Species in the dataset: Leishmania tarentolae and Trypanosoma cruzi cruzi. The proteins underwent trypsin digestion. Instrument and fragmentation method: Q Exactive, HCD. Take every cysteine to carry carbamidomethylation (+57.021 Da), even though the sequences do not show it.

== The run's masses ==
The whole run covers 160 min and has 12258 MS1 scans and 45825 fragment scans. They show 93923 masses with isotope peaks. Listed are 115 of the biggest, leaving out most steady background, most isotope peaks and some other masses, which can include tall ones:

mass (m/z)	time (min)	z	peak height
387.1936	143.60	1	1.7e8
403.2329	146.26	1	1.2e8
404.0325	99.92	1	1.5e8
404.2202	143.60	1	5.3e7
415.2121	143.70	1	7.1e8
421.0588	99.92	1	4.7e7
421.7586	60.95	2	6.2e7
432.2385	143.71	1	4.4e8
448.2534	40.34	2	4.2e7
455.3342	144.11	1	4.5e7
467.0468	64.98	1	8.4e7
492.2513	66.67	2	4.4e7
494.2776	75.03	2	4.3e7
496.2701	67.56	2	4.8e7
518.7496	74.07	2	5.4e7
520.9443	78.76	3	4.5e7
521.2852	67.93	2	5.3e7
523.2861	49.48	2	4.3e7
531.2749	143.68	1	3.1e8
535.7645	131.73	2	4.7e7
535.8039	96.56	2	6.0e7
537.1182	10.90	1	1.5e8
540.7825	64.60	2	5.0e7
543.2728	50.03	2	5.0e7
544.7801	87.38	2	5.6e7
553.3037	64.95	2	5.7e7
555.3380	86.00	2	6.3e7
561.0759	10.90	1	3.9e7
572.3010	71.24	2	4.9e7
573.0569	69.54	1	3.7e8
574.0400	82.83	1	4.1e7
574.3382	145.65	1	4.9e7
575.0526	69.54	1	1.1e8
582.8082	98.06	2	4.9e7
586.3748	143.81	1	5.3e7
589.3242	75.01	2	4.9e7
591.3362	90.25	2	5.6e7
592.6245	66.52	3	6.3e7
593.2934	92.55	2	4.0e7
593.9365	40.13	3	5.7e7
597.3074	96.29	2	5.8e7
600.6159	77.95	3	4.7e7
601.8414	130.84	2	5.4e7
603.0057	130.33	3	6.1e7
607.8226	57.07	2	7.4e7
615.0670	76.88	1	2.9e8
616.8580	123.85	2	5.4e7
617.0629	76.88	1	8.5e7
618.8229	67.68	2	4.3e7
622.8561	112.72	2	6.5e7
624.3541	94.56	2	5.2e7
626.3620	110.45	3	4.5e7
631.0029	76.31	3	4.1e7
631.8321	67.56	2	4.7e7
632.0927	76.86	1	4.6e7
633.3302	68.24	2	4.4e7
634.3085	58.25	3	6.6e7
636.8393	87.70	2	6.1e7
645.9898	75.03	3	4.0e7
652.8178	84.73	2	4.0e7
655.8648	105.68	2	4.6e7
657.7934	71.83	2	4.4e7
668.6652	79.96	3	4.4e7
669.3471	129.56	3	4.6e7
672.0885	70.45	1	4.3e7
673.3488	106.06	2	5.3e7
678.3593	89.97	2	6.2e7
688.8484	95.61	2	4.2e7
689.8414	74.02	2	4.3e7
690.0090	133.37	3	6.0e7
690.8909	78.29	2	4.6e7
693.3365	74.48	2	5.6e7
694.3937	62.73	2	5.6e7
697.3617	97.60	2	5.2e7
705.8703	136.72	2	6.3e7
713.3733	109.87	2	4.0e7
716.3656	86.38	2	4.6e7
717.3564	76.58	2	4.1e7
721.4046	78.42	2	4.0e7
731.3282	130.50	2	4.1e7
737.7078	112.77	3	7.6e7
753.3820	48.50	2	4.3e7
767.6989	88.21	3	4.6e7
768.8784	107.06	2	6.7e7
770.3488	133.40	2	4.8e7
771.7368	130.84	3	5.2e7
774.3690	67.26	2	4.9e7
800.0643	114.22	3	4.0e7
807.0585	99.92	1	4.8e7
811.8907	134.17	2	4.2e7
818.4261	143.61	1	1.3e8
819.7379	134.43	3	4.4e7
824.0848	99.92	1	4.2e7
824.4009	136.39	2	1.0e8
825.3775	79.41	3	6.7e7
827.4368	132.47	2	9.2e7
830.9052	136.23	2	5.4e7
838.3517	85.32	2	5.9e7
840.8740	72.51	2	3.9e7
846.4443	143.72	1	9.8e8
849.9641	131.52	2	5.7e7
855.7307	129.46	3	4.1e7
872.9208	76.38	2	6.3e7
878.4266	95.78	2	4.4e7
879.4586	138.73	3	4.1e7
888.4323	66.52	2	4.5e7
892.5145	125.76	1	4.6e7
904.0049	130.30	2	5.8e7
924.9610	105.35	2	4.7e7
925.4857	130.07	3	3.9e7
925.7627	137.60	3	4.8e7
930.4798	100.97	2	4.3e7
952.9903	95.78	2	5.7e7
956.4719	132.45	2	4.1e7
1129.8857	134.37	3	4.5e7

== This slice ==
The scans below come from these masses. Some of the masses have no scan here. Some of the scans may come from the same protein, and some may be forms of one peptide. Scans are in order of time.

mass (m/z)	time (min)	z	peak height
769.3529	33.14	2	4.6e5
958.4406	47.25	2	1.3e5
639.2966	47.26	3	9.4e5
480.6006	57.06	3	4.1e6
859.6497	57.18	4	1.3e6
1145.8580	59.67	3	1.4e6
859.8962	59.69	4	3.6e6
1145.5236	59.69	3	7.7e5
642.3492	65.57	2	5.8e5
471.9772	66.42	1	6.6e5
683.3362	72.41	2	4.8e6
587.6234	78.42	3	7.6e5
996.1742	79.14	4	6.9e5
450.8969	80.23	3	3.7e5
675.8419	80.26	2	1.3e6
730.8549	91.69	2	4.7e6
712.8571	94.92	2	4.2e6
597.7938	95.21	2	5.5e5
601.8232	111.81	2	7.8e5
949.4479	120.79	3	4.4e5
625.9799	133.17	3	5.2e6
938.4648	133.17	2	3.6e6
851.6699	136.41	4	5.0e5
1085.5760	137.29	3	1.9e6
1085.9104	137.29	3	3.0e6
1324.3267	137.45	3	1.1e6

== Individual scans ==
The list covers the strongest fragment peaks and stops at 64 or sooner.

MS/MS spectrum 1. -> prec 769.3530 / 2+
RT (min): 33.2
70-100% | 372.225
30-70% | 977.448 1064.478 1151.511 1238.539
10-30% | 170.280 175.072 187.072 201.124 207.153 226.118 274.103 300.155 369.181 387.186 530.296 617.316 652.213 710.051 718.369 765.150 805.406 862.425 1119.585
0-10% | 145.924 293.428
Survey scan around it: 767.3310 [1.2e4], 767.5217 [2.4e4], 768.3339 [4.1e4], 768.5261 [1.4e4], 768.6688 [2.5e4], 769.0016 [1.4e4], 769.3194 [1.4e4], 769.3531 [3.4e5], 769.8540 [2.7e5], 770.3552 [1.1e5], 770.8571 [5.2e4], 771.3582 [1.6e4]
Shortlist:
* ADLSSSN(deam)GSTSSAPQK (prob. 0.99)
Protein: Methyltransferase domain-containing protein (LtaPh_3402200, A0A640KX16)
Annotated peaks: 372.225 y3; 530.296 y5; 617.316 y6; 718.369 y7; 805.406 y8; 862.425 y9; 977.448 y10; 1064.478 y11; 1151.511 y12; 1238.539 y13; 187.072 b2; 300.155 b3; 387.186 b4; 369.181 b4-H2O; 175.072 internal SS; 201.124 internal LS; 226.118 internal PQ

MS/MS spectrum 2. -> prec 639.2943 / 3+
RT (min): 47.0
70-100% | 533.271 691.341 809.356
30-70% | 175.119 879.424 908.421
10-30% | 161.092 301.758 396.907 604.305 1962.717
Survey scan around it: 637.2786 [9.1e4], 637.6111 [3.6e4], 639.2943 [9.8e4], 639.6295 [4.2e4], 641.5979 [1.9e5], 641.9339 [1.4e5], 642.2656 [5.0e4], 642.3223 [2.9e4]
Shortlist:
* GGAGTHAGAEVESTSASAAER (prob. 0.90)
Protein: Methyltransferase domain-containing protein (LtaPh_3402200, A0A640KX16)
Annotated peaks: 175.119 y1; 533.271 y5; 604.305 y6; 691.341 y7; 879.424 y9; 809.356 b10; 908.421 b11

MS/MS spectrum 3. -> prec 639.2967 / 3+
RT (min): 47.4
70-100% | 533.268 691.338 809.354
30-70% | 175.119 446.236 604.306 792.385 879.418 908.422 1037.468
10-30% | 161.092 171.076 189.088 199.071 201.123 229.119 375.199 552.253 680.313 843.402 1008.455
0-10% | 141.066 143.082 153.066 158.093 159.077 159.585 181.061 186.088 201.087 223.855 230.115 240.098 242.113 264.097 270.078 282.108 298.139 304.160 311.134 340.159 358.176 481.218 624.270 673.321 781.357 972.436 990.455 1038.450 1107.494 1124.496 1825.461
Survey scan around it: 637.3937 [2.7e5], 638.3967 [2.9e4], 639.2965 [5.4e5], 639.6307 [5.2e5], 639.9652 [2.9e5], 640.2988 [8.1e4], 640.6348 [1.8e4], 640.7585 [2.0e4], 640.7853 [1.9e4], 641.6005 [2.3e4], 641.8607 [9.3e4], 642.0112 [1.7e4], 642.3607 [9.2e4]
Same precursor as scan 2 and at about the same time. Recurring here: scan 2's b10, b11, y1, y5, y6, y7 and y9.
Shortlist:
* GGAGTHAGAEVESTSASAAER (prob. 0.99)
Protein: Methyltransferase domain-containing protein (LtaPh_3402200, A0A640KX16)
Annotated peaks: 175.119 y1; 304.160 y2; 375.199 y3; 446.236 y4; 533.268 y5; 604.306 y6; 691.338 y7; 792.385 y8; 879.418 y9; 1008.455 y10; 186.088 b3; 481.218 b6; 552.253 b7; 680.313 b9; 809.354 b10; 908.422 b11; 1037.468 b12; 1124.496 b13; 358.176 y3-NH3; 673.321 y7-H2O; 990.455 y10-H2O; 158.093 a3; 781.357 a10; 141.066 internal GT-H2O; 143.082 internal AA; 159.077 internal GT; 161.092 internal ST-CO; 171.076 internal ST-H2O; 189.088 internal ST; 201.087 internal AE; 201.123 internal EV-CO; 229.119 internal EV; 230.115 internal AGT

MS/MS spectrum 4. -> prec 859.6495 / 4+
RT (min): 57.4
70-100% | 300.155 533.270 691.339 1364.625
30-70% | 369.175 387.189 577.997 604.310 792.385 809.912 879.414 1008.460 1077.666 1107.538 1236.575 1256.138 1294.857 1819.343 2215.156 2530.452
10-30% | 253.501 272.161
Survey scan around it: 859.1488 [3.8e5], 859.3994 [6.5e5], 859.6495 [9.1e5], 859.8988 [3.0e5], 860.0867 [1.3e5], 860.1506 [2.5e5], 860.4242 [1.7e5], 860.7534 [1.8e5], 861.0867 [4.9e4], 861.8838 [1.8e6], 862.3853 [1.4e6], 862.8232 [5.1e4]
Shortlist:
* ADLSSSNGSTSSAPQKGGAGTHAGAEVESTSASAAER selected as M+2 (prob. 0.85)
* ADLSSSN(deam)GSTSSAPQKGGAGTHAGAEVESTSASAAER selected as M+1 (prob. 0.05)
Deamidation and a 13C precursor both add about 1 Da.
Protein: Methyltransferase domain-containing protein (LtaPh_3402200, A0A640KX16)
Annotated peaks for the leading candidate: 533.270 y5; 604.310 y6; 691.339 y7; 792.385 y8; 879.414 y9; 1008.460 y10; 1107.538 y11; 1236.575 y12; 1364.625 y14; 300.155 b3; 387.189 b4; 369.175 b4-H2O; 272.161 a3

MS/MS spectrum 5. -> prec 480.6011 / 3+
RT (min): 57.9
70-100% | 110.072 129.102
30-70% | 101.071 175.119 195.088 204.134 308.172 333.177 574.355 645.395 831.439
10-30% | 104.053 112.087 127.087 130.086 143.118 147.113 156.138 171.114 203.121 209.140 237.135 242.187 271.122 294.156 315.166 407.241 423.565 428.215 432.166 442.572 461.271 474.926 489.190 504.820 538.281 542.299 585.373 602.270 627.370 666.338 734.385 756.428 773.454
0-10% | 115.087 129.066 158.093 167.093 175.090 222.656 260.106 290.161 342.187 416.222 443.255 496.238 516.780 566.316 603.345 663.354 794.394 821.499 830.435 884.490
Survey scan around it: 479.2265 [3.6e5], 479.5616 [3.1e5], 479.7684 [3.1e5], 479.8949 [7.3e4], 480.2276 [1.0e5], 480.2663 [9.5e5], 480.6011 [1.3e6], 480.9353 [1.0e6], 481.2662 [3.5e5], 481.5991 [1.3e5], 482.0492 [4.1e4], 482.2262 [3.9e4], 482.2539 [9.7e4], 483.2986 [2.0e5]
Shortlist:
* LGHVMQQALKEGK selected as M+1 (prob. 0.90)
Protein: Uncharacterized protein (LtaPh_1507700, A0A640KDV4)
Annotated peaks: 147.113 y1; 204.134 y2; 333.177 y3; 167.093 y3 2+; 461.271 y4; 574.355 y5; 645.395 y6; 773.454 y7; 516.780 y9 2+; 566.316 y10 2+; 423.565 y11 3+; 663.354 y12 2+; 442.572 y12 3+; 171.114 b2; 308.172 b3; 407.241 b4; 538.281 b5; 666.338 b6; 794.394 b7; 129.102 y1-H2O; 130.086 y1-NH3; 315.166 y3-H2O; 443.255 y4-H2O; 756.428 y7-NH3; 884.490 y8-NH3; 290.161 b3-H2O; 143.118 a2; 195.088 internal GH; 209.140 internal HV-CO; 237.135 internal HV; 242.187 internal LK; 260.106 internal MQ; 294.156 internal GHV; 496.238 internal HVMQ; 101.071 Q immonium; 104.053 M immonium; 110.072 H immonium

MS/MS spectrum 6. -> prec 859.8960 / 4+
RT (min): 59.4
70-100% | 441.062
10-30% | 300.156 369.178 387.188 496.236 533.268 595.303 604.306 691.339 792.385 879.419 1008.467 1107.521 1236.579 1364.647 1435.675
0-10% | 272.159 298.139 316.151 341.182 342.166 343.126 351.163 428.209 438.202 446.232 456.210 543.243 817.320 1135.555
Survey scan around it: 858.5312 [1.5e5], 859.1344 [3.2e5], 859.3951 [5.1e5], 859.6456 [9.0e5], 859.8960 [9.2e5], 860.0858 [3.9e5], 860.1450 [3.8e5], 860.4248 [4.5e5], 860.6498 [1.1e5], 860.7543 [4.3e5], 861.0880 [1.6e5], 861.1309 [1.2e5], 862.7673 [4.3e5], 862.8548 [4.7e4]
Shortlist:
* ADLSSSN(deam)GSTSSAPQKGGAGTHAGAEVESTSASAAER selected as M+2 (prob. 0.80)
* ADLSSSNGSTSSAPQ(deam)KGGAGTHAGAEVESTSASAAER selected as M+2 (prob. 0.10)
Protein: Methyltransferase domain-containing protein (LtaPh_3402200, A0A640KX16)
Annotated peaks for the leading candidate: 446.232 y4; 533.268 y5; 604.306 y6; 691.339 y7; 792.385 y8; 879.419 y9; 1008.467 y10; 1107.521 y11; 1236.579 y12; 1364.647 y14; 1435.675 y15; 300.156 b3; 387.188 b4; 369.178 b4-H2O; 456.210 b5-H2O; 543.243 b6-H2O; 272.159 a3; 298.139 internal DLS-H2O; 316.151 internal DLS

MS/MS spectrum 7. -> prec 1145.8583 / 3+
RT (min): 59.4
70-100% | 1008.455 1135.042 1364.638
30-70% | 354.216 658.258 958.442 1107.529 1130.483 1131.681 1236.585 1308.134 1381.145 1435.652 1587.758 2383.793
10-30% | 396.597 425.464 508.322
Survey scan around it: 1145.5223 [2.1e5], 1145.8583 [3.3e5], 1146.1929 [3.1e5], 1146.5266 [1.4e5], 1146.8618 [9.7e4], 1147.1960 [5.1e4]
Shortlist:
* ADLSSSN(deam)GSTSSAPQKGGAGTHAGAEVESTSASAAER selected as M+1 (prob. 0.60)
Protein: Methyltransferase domain-containing protein (LtaPh_3402200, A0A640KX16), if the peptide is right
Annotated peaks: 1008.455 y10; 1107.529 y11; 1236.585 y12; 1364.638 y14; 1435.652 y15; 958.442 y21 2+; 1135.042 y24 2+; 1308.134 y28 2+; 658.258 b7-H2O; 354.216 internal PQK

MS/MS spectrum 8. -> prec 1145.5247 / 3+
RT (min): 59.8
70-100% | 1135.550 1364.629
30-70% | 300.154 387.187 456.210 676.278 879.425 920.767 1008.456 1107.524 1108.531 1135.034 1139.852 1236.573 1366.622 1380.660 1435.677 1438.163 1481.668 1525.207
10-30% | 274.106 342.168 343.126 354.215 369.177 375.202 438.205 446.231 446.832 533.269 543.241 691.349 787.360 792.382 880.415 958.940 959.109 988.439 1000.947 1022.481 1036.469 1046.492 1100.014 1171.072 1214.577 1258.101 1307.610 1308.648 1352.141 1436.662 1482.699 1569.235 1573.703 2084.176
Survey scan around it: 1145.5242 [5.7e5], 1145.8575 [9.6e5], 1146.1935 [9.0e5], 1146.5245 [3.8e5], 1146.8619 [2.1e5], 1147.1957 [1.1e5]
Shortlist:
* ADLSSSNGSTSSAPQ(deam)KGGAGTHAGAEVESTSASAAER (prob. 0.35)
Protein: Methyltransferase domain-containing protein (LtaPh_3402200, A0A640KX16), if the peptide is right
Annotated peaks: 375.202 y3; 446.231 y4; 533.269 y5; 691.349 y7; 792.382 y8; 879.425 y9; 1008.456 y10; 1107.524 y11; 1236.573 y12; 1307.610 y13; 1364.629 y14; 1435.677 y15; 1022.481 y22 2+; 1135.550 y24 2+; 1171.072 y25 2+; 1214.577 y26 2+; 1258.101 y27 2+; 1352.141 y29 2+; 1380.660 y30 2+; 300.154 b3; 387.187 b4; 1100.014 b25 2+; 369.177 b4-H2O; 456.210 b5-H2O; 543.241 b6-H2O; 1139.852 precursor-NH3 3+; 1108.531 y11 M+1

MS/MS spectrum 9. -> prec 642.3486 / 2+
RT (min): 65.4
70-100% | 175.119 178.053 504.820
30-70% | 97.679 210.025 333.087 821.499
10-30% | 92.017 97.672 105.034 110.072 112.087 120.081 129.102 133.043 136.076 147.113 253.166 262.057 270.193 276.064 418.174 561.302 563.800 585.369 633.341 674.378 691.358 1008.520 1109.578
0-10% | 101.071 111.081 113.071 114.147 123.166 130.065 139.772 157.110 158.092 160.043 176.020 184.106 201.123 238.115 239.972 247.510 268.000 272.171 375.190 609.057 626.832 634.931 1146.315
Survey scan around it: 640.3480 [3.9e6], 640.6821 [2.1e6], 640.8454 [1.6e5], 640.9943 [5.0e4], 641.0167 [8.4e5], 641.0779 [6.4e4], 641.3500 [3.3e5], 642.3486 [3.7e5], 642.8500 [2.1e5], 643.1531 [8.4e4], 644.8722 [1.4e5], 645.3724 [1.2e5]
Shortlist:
* CDGLPRPIVTR (prob. 0.98)
Protein: Methyltransferase domain-containing protein (LtaPh_3402200, A0A640KX16)
Annotated peaks: 175.119 y1; 585.369 y5; 504.820 y9 2+; 276.064 b2; 333.087 b3; 1008.520 b9; 1109.578 b10; 157.110 y1-H2O; 158.092 y1-NH3; 821.499 y7-NH3; 133.043 a1; 633.341 precursor-H2O 2+; 112.087 R-NH3 immonium

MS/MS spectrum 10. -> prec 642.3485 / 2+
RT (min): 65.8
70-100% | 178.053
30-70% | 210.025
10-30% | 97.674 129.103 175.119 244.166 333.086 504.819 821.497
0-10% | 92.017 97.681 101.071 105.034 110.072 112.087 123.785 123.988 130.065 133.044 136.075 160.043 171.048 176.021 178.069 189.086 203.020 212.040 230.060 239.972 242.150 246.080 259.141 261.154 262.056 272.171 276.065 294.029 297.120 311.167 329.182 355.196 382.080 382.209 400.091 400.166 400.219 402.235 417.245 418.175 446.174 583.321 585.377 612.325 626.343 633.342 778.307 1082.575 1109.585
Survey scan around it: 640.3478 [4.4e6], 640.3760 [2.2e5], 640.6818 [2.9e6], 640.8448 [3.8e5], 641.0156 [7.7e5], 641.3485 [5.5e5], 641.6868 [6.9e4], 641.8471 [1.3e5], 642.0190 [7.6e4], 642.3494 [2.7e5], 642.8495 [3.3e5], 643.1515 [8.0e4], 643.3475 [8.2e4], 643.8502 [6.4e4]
The same precursor as scan 9 and at about the same time. The peaks in common include scan 9's b2, b3, b10, y1, y5 and y9 2+.
Shortlist:
* CDGLPRPIVTR (prob. 0.99)
Protein: Methyltransferase domain-containing protein (LtaPh_3402200, A0A640KX16)
Annotated peaks: 175.119 y1; 585.377 y5; 504.819 y9 2+; 276.065 b2; 333.086 b3; 446.174 b4; 1109.585 b10; 259.141 y2-NH3; 821.497 y7-NH3; 133.044 a1; 418.175 a4; 633.342 precursor-H2O 2+; 112.087 R-NH3 immonium

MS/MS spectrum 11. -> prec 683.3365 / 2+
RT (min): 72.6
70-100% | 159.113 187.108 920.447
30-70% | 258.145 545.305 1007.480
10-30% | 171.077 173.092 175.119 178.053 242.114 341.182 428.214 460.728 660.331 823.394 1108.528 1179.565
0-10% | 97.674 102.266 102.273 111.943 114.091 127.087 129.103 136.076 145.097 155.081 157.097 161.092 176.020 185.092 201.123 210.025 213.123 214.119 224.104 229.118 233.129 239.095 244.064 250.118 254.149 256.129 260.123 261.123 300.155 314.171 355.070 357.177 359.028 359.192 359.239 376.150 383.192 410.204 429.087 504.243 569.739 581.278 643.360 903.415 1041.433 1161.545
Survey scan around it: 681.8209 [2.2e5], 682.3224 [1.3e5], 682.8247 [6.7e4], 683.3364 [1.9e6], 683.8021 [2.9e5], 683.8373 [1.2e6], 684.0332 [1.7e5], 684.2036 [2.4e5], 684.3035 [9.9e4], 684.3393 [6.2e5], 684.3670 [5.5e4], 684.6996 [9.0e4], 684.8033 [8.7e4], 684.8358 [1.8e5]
Shortlist:
* SVATSPYDGEALR (prob. 0.99)
Protein: Methyltransferase domain-containing protein (LtaPh_3402200, A0A640KX16)
Annotated peaks: 175.119 y1; 359.239 y3; 545.305 y5; 660.331 y6; 823.394 y7; 920.447 y8; 460.728 y8 2+; 1007.480 y9; 504.243 y9 2+; 1108.528 y10; 1179.565 y11; 187.108 b2; 258.145 b3; 359.192 b4; 903.415 y8-NH3; 1161.545 y11-H2O; 581.278 y11-H2O 2+; 341.182 b4-H2O; 428.214 b5-H2O; 159.113 a2; 145.097 internal AT-CO; 155.081 internal AT-H2O; 157.097 internal SP-CO; 173.092 internal AT; 185.092 internal SP; 233.129 internal PY-CO; 242.114 internal ATS-H2O; 260.123 internal ATS; 261.123 internal PY; 314.171 internal EAL; 357.177 internal ATSP; 376.150 internal PYD; 136.076 Y immonium

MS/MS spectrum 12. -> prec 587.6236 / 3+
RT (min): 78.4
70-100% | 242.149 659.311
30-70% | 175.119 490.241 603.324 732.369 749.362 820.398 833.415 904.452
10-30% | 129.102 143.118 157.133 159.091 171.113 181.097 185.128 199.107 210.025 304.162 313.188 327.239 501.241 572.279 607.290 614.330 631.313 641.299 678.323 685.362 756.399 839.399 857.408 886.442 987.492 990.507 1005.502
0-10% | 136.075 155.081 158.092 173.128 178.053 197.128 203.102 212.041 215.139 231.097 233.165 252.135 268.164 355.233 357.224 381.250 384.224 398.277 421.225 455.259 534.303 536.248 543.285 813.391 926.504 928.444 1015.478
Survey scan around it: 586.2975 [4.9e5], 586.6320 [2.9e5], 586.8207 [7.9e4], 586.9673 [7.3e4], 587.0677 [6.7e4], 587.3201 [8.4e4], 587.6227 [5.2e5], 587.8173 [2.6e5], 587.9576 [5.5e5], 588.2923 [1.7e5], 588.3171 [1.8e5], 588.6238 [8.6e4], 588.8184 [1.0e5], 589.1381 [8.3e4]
Shortlist:
* GSRAEASPTATELWER (prob. 0.99)
Protein: Methyltransferase domain-containing protein (LtaPh_3402200, A0A640KX16)
Annotated peaks: 175.119 y1; 304.162 y2; 490.241 y3; 603.324 y4; 732.369 y5; 833.415 y6; 904.452 y7; 1005.502 y8; 501.241 b5; 572.279 b6; 659.311 b7; 857.408 b9; 928.444 b10; 158.092 y1-NH3; 886.442 y7-H2O; 987.492 y8-H2O; 641.299 b7-H2O; 839.399 b9-H2O; 631.313 a7; 171.113 internal PT-CO; 181.097 internal PT-H2O; 199.107 internal PT; 203.102 internal TE-CO; 231.097 internal TE; 159.091 W immonium

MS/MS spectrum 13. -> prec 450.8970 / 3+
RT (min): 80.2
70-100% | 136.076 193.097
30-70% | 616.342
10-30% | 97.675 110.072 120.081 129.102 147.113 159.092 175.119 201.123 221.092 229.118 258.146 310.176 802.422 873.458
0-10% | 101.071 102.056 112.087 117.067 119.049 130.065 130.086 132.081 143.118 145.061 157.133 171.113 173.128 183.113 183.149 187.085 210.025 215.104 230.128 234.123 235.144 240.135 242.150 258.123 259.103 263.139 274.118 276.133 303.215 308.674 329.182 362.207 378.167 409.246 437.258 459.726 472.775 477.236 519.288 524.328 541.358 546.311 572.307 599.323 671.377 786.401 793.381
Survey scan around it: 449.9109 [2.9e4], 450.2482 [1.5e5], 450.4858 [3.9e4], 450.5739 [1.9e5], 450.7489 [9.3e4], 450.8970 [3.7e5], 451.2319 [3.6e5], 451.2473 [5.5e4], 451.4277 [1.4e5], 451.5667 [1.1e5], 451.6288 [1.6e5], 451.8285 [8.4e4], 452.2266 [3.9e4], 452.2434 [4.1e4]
Shortlist:
* GYSGLAWPSEKR (prob. 0.99)
Protein: Methyltransferase domain-containing protein (LtaPh_3402200, A0A640KX16)
Annotated peaks: 175.119 y1; 303.215 y2; 519.288 y4; 616.342 y5; 308.674 y5 2+; 802.422 y6; 873.458 y7; 221.092 b2; 193.097 a2; 117.067 internal SG-CO; 143.118 internal GL-CO; 145.061 internal SG; 171.113 internal GL; 230.128 internal AW-CO; 240.135 internal EK-H2O; 242.150 internal GLA; 258.123 internal AW; 258.146 internal EK; 329.182 internal SGLA; 102.056 E immonium; 112.087 R-NH3 immonium; 136.076 Y immonium; 159.092 W immonium
Probable co-eluting peptide: LDVYVYK, 2+, precursor 450.25. Ions: 147.113 y1; 229.118 b2; 310.176 y2; 409.246 y3; 572.307 y4; 671.377 y5; 786.401 y6

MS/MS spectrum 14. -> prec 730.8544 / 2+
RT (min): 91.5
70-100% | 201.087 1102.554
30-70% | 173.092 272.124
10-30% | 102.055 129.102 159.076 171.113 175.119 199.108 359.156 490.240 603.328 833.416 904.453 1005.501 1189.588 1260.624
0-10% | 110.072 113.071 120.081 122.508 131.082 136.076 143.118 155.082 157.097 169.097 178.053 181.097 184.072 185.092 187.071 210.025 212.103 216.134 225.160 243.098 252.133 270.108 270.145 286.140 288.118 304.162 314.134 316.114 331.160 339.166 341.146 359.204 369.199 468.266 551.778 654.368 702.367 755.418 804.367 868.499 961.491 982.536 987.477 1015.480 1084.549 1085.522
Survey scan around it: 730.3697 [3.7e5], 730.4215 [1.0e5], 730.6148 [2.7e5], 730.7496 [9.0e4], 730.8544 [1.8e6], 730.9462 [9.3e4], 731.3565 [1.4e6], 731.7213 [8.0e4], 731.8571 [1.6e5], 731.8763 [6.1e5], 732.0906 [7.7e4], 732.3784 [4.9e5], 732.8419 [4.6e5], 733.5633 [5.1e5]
Against scan 12, this peptide measures about 300.15 Da lighter. The peaks in common include scan 12's y1, y2, y3, y4, y6, y7 and y8. Moved by the same mass: scan 12's b5 to 201.087 (b2 here), b6 to 272.124 (b3 here), b7 to 359.156 (b4 here).
Shortlist:
* AEASPTATELWER (prob. 0.99)
Protein: Methyltransferase domain-containing protein (LtaPh_3402200, A0A640KX16)
Annotated peaks: 175.119 y1; 304.162 y2; 490.240 y3; 603.328 y4; 833.416 y6; 904.453 y7; 1005.501 y8; 1102.554 y9; 551.778 y9 2+; 1189.588 y10; 1260.624 y11; 201.087 b2; 272.124 b3; 359.156 b4; 1084.549 y9-H2O; 1085.522 y9-NH3; 341.146 b4-H2O; 173.092 a2; 331.160 a4; 131.082 internal AS-CO; 157.097 internal SP-CO; 159.076 internal AS; 171.113 internal PT-CO; 181.097 internal PT-H2O; 185.092 internal SP; 199.108 internal PT; 252.133 internal PTA-H2O; 270.108 internal EAS-H2O; 270.145 internal PTA; 286.140 internal SPT; 288.118 internal EAS; 102.055 E immonium
Probable co-eluting peptide: GSGEFNLTSVVGHR, 2+, precursor 730.37. Ions: 369.199 y3; 468.266 y4; 654.368 y6; 755.418 y7; 868.499 y8

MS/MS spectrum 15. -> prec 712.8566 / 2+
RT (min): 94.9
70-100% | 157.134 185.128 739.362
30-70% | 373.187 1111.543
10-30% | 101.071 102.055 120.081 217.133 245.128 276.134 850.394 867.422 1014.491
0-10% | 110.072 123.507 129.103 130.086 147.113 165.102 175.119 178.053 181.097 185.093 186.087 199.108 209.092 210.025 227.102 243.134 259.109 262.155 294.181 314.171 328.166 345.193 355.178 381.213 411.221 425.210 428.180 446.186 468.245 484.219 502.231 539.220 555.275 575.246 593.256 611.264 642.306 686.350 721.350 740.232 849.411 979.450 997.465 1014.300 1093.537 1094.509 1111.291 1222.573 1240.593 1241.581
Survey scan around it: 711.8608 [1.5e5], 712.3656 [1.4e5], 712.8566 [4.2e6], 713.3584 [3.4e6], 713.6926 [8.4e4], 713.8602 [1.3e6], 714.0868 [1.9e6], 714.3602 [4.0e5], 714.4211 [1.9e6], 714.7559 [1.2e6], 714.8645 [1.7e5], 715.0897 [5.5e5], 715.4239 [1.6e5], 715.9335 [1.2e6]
Shortlist:
* ALEPFQPSSSSFK (prob. 0.99)
Protein: Methyltransferase domain-containing protein (LtaPh_3402200, A0A640KX16)
Annotated peaks: 147.113 y1; 294.181 y2; 381.213 y3; 468.245 y4; 555.275 y5; 642.306 y6; 739.362 y7; 867.422 y8; 1014.491 y9; 1111.543 y10; 1240.593 y11; 185.128 b2; 314.171 b3; 411.221 b4; 686.350 b6; 129.103 y1-H2O; 130.086 y1-NH3; 721.350 y7-H2O; 849.411 y8-H2O; 850.394 y8-NH3; 425.210 y8-H2O 2+; 997.465 y9-NH3; 1093.537 y10-H2O; 1094.509 y10-NH3; 1222.573 y11-H2O; 157.134 a2; 185.093 internal PS; 199.108 internal EP-CO; 209.092 internal EP-H2O; 217.133 internal PF-CO; 227.102 internal EP; 243.134 internal LE; 245.128 internal PF; 276.134 internal FQ; 373.187 internal PFQ; 446.186 internal PSSSS; 502.231 internal EPFQ; 593.256 internal PSSSSF; 101.071 Q immonium; 102.055 E immonium; 120.081 F immonium

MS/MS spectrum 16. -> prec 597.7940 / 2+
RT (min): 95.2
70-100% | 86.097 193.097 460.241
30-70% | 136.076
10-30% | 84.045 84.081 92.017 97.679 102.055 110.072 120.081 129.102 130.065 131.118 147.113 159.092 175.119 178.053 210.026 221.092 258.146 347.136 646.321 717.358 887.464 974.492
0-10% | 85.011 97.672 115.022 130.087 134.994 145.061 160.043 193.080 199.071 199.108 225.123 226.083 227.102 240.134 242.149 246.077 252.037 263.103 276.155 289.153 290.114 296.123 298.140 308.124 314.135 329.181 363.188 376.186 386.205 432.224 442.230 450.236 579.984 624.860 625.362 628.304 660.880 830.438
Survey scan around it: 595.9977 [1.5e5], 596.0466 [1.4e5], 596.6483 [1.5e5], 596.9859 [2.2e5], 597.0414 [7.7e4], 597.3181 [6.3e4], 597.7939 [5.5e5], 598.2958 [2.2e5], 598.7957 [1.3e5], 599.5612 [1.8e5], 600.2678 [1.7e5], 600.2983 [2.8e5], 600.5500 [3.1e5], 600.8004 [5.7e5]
Against scan 13, this peptide measures about 156.10 Da lighter. Shared peaks include scan 13's b2. Moved by the same mass: that scan's y2 to 147.113 (y1 here), y4 to 363.188 (y3 here), y5 to 460.241 (y4 here), y6 to 646.321 (y5 here), y7 to 717.358 (y6 here).
Shortlist:
* GYSGLAWPSEK (prob. 0.99)
Protein: Methyltransferase domain-containing protein (LtaPh_3402200, A0A640KX16)
Annotated peaks: 147.113 y1; 276.155 y2; 363.188 y3; 460.241 y4; 646.321 y5; 717.358 y6; 830.438 y7; 887.464 y8; 974.492 y9; 221.092 b2; 308.124 b3; 129.102 y1-H2O; 130.087 y1-NH3; 258.146 y2-H2O; 442.230 y4-H2O; 628.304 y5-H2O; 290.114 b3-H2O; 347.136 b4-H2O; 193.097 a2; 145.061 internal SG; 242.149 internal GLA; 296.123 internal PSE-H2O; 314.135 internal PSE; 329.181 internal SGLA; 84.045 E-H2O immonium; 84.081 K-NH3 immonium; 86.097 L/I immonium; 102.055 E immonium; 136.076 Y immonium; 159.092 W immonium

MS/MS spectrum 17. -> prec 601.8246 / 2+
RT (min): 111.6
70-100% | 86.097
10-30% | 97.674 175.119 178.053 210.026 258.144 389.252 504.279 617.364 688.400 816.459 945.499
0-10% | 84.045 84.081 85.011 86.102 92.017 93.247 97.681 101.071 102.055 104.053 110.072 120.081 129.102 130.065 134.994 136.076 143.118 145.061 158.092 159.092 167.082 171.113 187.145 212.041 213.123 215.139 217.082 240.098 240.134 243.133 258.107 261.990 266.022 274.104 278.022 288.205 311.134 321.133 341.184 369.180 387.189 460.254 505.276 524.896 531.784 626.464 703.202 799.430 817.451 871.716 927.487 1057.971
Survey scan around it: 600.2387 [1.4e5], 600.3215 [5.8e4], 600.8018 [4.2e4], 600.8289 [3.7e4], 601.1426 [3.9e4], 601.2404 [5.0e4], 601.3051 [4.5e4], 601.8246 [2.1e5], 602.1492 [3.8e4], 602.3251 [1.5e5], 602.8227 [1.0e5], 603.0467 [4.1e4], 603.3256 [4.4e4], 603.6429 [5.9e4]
Shortlist:
* SGLEQALDTLR (prob. 0.99)
Protein: Methyltransferase domain-containing protein (LtaPh_3402200, A0A640KX16)
Annotated peaks: 175.119 y1; 288.205 y2; 389.252 y3; 504.279 y4; 617.364 y5; 688.400 y6; 816.459 y7; 945.499 y8; 145.061 b2; 258.144 b3; 387.189 b4; 158.092 y1-NH3; 799.430 y7-NH3; 927.487 y8-H2O; 240.134 b3-H2O; 369.180 b4-H2O; 143.118 internal GL-CO; 171.113 internal GL; 187.145 internal TL-CO; 215.139 internal TL; 217.082 internal DT; 240.098 internal EQ-H2O; 243.133 internal LE; 258.107 internal EQ; 84.045 E-H2O immonium; 86.097 L/I immonium; 101.071 Q immonium; 102.055 E immonium

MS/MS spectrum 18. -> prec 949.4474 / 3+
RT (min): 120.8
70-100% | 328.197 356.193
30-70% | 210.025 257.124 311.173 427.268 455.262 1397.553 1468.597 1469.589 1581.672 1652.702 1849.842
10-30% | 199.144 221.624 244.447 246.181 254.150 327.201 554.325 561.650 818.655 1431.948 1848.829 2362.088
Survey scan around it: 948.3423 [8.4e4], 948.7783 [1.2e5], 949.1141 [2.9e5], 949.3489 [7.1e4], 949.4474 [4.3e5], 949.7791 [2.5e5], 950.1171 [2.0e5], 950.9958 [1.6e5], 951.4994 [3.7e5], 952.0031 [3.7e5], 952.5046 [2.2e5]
Shortlist:
* AGAGVVVAADADPVALANAESTYHECMR selected as M+1 (prob. 0.90)
Protein: Methyltransferase domain-containing protein (LtaPh_3402200, A0A640KX16)
Annotated peaks: 1397.553 y11; 1468.597 y12; 1581.672 y13; 1652.702 y14; 1848.829 y16; 257.124 b4; 356.193 b5; 455.262 b6; 554.325 b7; 2362.088 b25-H2O; 328.197 a5; 427.268 a6; 199.144 internal VV; 327.201 internal AGVV; 1469.589 y12 M+1; 1849.842 y16 M+1

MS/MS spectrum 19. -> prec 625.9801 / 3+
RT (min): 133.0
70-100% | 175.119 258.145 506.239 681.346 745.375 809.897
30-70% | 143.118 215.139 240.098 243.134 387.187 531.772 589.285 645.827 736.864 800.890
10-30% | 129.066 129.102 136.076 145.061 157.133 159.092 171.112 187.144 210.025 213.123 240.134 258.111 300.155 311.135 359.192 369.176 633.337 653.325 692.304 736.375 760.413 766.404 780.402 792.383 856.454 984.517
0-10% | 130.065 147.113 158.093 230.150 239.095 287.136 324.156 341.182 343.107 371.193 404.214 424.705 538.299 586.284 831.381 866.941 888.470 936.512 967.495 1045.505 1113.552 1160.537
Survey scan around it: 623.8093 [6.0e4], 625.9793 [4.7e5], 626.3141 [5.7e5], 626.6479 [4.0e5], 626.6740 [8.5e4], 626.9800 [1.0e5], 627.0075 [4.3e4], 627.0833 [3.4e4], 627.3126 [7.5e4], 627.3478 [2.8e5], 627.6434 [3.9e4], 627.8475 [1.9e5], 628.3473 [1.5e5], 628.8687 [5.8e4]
Relative to scan 17, the neutral mass is about 673.28 Da heavier. Shared peaks include that scan's b2, b3, b4 and y1.
Shortlist:
* SGLEQALDTLRADAMER (prob. 0.99)
Protein: Methyltransferase domain-containing protein (LtaPh_3402200, A0A640KX16)
Annotated peaks: 175.119 y1; 506.239 y4; 311.135 y5 2+; 692.304 y6; 424.705 y7 2+; 531.772 y9 2+; 589.285 y10 2+; 645.827 y11 2+; 681.346 y12 2+; 745.375 y13 2+; 809.897 y14 2+; 145.061 b2; 258.145 b3; 387.187 b4; 586.284 b6; 158.093 y1-NH3; 287.136 y2-NH3; 831.381 y7-NH3; 1045.505 y9-NH3; 1160.537 y10-NH3; 736.375 y13-H2O 2+; 736.864 y13-NH3 2+; 800.890 y14-H2O 2+; 240.134 b3-H2O; 369.176 b4-H2O; 230.150 a3; 359.192 a4; 143.118 internal GL-CO; 171.112 internal GL; 187.144 internal TL-CO; 215.139 internal TL; 240.098 internal EQ-H2O; 243.134 internal LE; 258.111 internal EQ; 300.155 internal GLE; 371.193 internal LEQ
Probable co-eluting peptide: RSIEFFPLQCALLQR, 3+, precursor 626.67. Ions: 633.337 b5; 760.413 y6; 780.402 b6; 888.470 y7

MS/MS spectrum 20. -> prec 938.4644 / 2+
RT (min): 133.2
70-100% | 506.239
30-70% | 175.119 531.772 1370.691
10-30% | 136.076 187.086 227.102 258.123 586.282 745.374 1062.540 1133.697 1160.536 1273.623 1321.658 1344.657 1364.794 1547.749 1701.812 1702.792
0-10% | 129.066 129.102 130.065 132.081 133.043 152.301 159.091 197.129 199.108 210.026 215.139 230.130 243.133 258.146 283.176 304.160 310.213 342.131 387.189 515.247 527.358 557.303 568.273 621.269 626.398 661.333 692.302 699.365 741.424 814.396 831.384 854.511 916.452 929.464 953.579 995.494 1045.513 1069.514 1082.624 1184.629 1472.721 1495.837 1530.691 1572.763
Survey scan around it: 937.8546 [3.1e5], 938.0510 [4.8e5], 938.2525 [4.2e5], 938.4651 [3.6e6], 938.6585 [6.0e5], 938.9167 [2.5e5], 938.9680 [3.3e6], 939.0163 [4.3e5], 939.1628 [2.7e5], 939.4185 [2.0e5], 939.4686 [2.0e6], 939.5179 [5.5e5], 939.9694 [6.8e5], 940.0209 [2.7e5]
The same neutral mass as scan 19, at another charge and at about the same time. Recurring here: that scan's b3, b4, b6, y1, y4, y6, y9 2+ and y13 2+.
Shortlist:
* SGLEQALDTLRADAMER (prob. 0.99)
Protein: Methyltransferase domain-containing protein (LtaPh_3402200, A0A640KX16)
Annotated peaks: 175.119 y1; 304.160 y2; 506.239 y4; 621.269 y5; 692.302 y6; 1062.540 y9; 531.772 y9 2+; 745.374 y13 2+; 258.146 b3; 387.189 b4; 515.247 b5; 586.282 b6; 699.365 b7; 814.396 b8; 1184.629 b11; 1370.691 b13; 1572.763 b15; 1701.812 b16; 831.384 y7-NH3; 1045.513 y9-NH3; 1160.536 y10-NH3; 1273.623 y11-NH3; 1344.657 y12-NH3; 1472.721 y13-NH3; 568.273 b6-H2O; 929.464 precursor-H2O 2+; 197.129 internal TL-H2O; 215.139 internal TL; 243.133 internal LE

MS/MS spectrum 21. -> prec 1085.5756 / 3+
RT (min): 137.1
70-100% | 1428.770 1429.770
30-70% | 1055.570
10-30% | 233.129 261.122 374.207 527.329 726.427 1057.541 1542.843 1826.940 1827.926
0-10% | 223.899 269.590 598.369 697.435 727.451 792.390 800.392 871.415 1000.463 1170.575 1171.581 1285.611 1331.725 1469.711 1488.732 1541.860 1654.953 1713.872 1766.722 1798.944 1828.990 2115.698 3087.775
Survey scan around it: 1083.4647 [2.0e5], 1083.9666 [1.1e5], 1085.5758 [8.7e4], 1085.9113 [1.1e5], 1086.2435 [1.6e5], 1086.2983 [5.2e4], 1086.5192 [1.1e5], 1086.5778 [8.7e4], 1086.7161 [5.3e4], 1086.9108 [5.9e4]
Shortlist:
* RLNESAEAEGLDTTLLLPYLPCTVAPALAR (prob. 0.90)
Protein: Methyltransferase domain-containing protein (LtaPh_3402200, A0A640KX16)
Annotated peaks: 527.329 y5; 598.369 y6; 697.435 y7; 1055.570 y10; 1331.725 y12; 1428.770 y13; 1541.860 y14; 1654.953 y15; 800.392 b7; 871.415 b8; 1000.463 b9; 1170.575 b11; 1285.611 b12; 1713.872 b16; 1826.940 b17; 1469.711 b14-H2O; 792.390 b15-NH3 2+; 233.129 internal PY-CO; 261.122 internal PY; 374.207 internal LPY; 1171.581 b11 M+1; 1429.770 y13 M+1

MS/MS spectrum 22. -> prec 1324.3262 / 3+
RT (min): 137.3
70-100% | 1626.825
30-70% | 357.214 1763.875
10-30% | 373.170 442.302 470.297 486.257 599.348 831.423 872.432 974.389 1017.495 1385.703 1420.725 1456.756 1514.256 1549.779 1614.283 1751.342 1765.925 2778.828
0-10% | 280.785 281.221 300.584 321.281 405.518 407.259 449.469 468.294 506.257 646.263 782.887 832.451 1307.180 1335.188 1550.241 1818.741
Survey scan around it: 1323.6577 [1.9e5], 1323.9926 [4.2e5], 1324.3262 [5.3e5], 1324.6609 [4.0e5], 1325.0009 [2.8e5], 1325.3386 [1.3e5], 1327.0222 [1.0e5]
Shortlist:
* LLSGVESGEADAATGPFDVLYIHPPSAASVWPVETTER selected as M+2 (prob. 0.60)
Protein: Methyltransferase domain-containing protein (LtaPh_3402200, A0A640KX16), if the peptide is right
Annotated peaks: 506.257 y4; 831.423 y7; 1017.495 y8; 1626.825 y15; 1763.875 y16; 1420.725 y26 2+; 470.297 b5; 599.348 b6; 872.432 b9; 442.302 a5; 357.214 internal LSGV; 373.170 internal SGVE

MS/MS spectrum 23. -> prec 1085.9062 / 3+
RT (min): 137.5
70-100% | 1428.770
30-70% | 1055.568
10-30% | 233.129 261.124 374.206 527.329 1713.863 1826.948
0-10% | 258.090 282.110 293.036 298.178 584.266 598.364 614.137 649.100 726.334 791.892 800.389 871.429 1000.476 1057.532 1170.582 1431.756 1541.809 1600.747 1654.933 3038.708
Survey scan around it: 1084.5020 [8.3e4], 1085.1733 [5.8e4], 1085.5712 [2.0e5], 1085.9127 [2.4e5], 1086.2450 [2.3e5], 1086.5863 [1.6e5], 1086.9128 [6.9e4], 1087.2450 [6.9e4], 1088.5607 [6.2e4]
Shortlist:
* RLNESAEAEGLDTTLLLPYLPCTVAPALAR selected as M+1 (prob. 0.90)
Protein: Methyltransferase domain-containing protein (LtaPh_3402200, A0A640KX16)
Annotated peaks: 527.329 y5; 598.364 y6; 1055.568 y10; 1428.770 y13; 1654.933 y15; 800.389 b7; 871.429 b8; 1000.476 b9; 1170.582 b11; 1713.863 b16; 1826.948 b17; 791.892 b15-H2O 2+; 233.129 internal PY-CO; 258.090 internal PC; 261.124 internal PY; 374.206 internal LPY

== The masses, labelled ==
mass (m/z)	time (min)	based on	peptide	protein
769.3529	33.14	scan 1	ADLSSSN(deam)GSTSSAPQK	Methyltransferase domain-containing protein (A0A640KX16)
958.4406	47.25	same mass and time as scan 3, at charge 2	GGAGTHAGAEVESTSASAAER	Methyltransferase domain-containing protein (A0A640KX16)
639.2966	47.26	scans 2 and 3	GGAGTHAGAEVESTSASAAER	Methyltransferase domain-containing protein (A0A640KX16)
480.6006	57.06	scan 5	LGHVMQQALKEGK selected as M+1	Uncharacterized protein (A0A640KDV4)
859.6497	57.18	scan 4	ADLSSSNGSTSSAPQKGGAGTHAGAEVESTSASAAER selected as M+2	Methyltransferase domain-containing protein (A0A640KX16)
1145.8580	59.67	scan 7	ADLSSSN(deam)GSTSSAPQKGGAGTHAGAEVESTSASAAER selected as M+1 (uncertain)	Methyltransferase domain-containing protein (A0A640KX16), if the peptide is right
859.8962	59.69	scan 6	ADLSSSN(deam)GSTSSAPQKGGAGTHAGAEVESTSASAAER selected as M+2 (uncertain)	Methyltransferase domain-containing protein (A0A640KX16)
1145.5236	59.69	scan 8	ADLSSSNGSTSSAPQ(deam)KGGAGTHAGAEVESTSASAAER (only a guess)	Methyltransferase domain-containing protein (A0A640KX16), if the peptide is right
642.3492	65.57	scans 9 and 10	CDGLPRPIVTR	Methyltransferase domain-containing protein (A0A640KX16)
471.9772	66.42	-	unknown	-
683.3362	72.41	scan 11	SVATSPYDGEALR	Methyltransferase domain-containing protein (A0A640KX16)
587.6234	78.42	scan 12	GSRAEASPTATELWER	Methyltransferase domain-containing protein (A0A640KX16)
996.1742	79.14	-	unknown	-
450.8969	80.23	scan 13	GYSGLAWPSEKR	Methyltransferase domain-containing protein (A0A640KX16)
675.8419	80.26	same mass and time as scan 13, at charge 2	GYSGLAWPSEKR	Methyltransferase domain-containing protein (A0A640KX16)
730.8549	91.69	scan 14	AEASPTATELWER	Methyltransferase domain-containing protein (A0A640KX16)
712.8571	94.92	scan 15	ALEPFQPSSSSFK	Methyltransferase domain-containing protein (A0A640KX16)
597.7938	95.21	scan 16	GYSGLAWPSEK	Methyltransferase domain-containing protein (A0A640KX16)
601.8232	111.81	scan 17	SGLEQALDTLR	Methyltransferase domain-containing protein (A0A640KX16)
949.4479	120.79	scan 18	AGAGVVVAADADPVALANAESTYHECMR selected as M+1	Methyltransferase domain-containing protein (A0A640KX16)
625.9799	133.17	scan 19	SGLEQALDTLRADAMER	Methyltransferase domain-containing protein (A0A640KX16)
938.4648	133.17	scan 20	SGLEQALDTLRADAMER	Methyltransferase domain-containing protein (A0A640KX16)
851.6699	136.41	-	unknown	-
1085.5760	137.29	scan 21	RLNESAEAEGLDTTLLLPYLPCTVAPALAR	Methyltransferase domain-containing protein (A0A640KX16)
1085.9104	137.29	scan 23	RLNESAEAEGLDTTLLLPYLPCTVAPALAR selected as M+1	Methyltransferase domain-containing protein (A0A640KX16)
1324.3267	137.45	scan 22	LLSGVESGEADAATGPFDVLYIHPPSAASVWPVETTER selected as M+2 (uncertain)	Methyltransferase domain-containing protein (A0A640KX16), if the peptide is right

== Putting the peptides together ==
- Scans 1, 2, 3, 4, 6, 9, 10, 11, 12, 13, 14, 15, 16, 17, 18, 19, 20, 21 and 23: 14 peptides of Methyltransferase domain-containing protein (LtaPh_3402200, A0A640KX16). These scans cover residues 617-632, 635-647, 665-692, 708-755, 766-777, 826-855 and 863-892 of its 1197 residues. Scans 7, 8 and 22 may belong here too.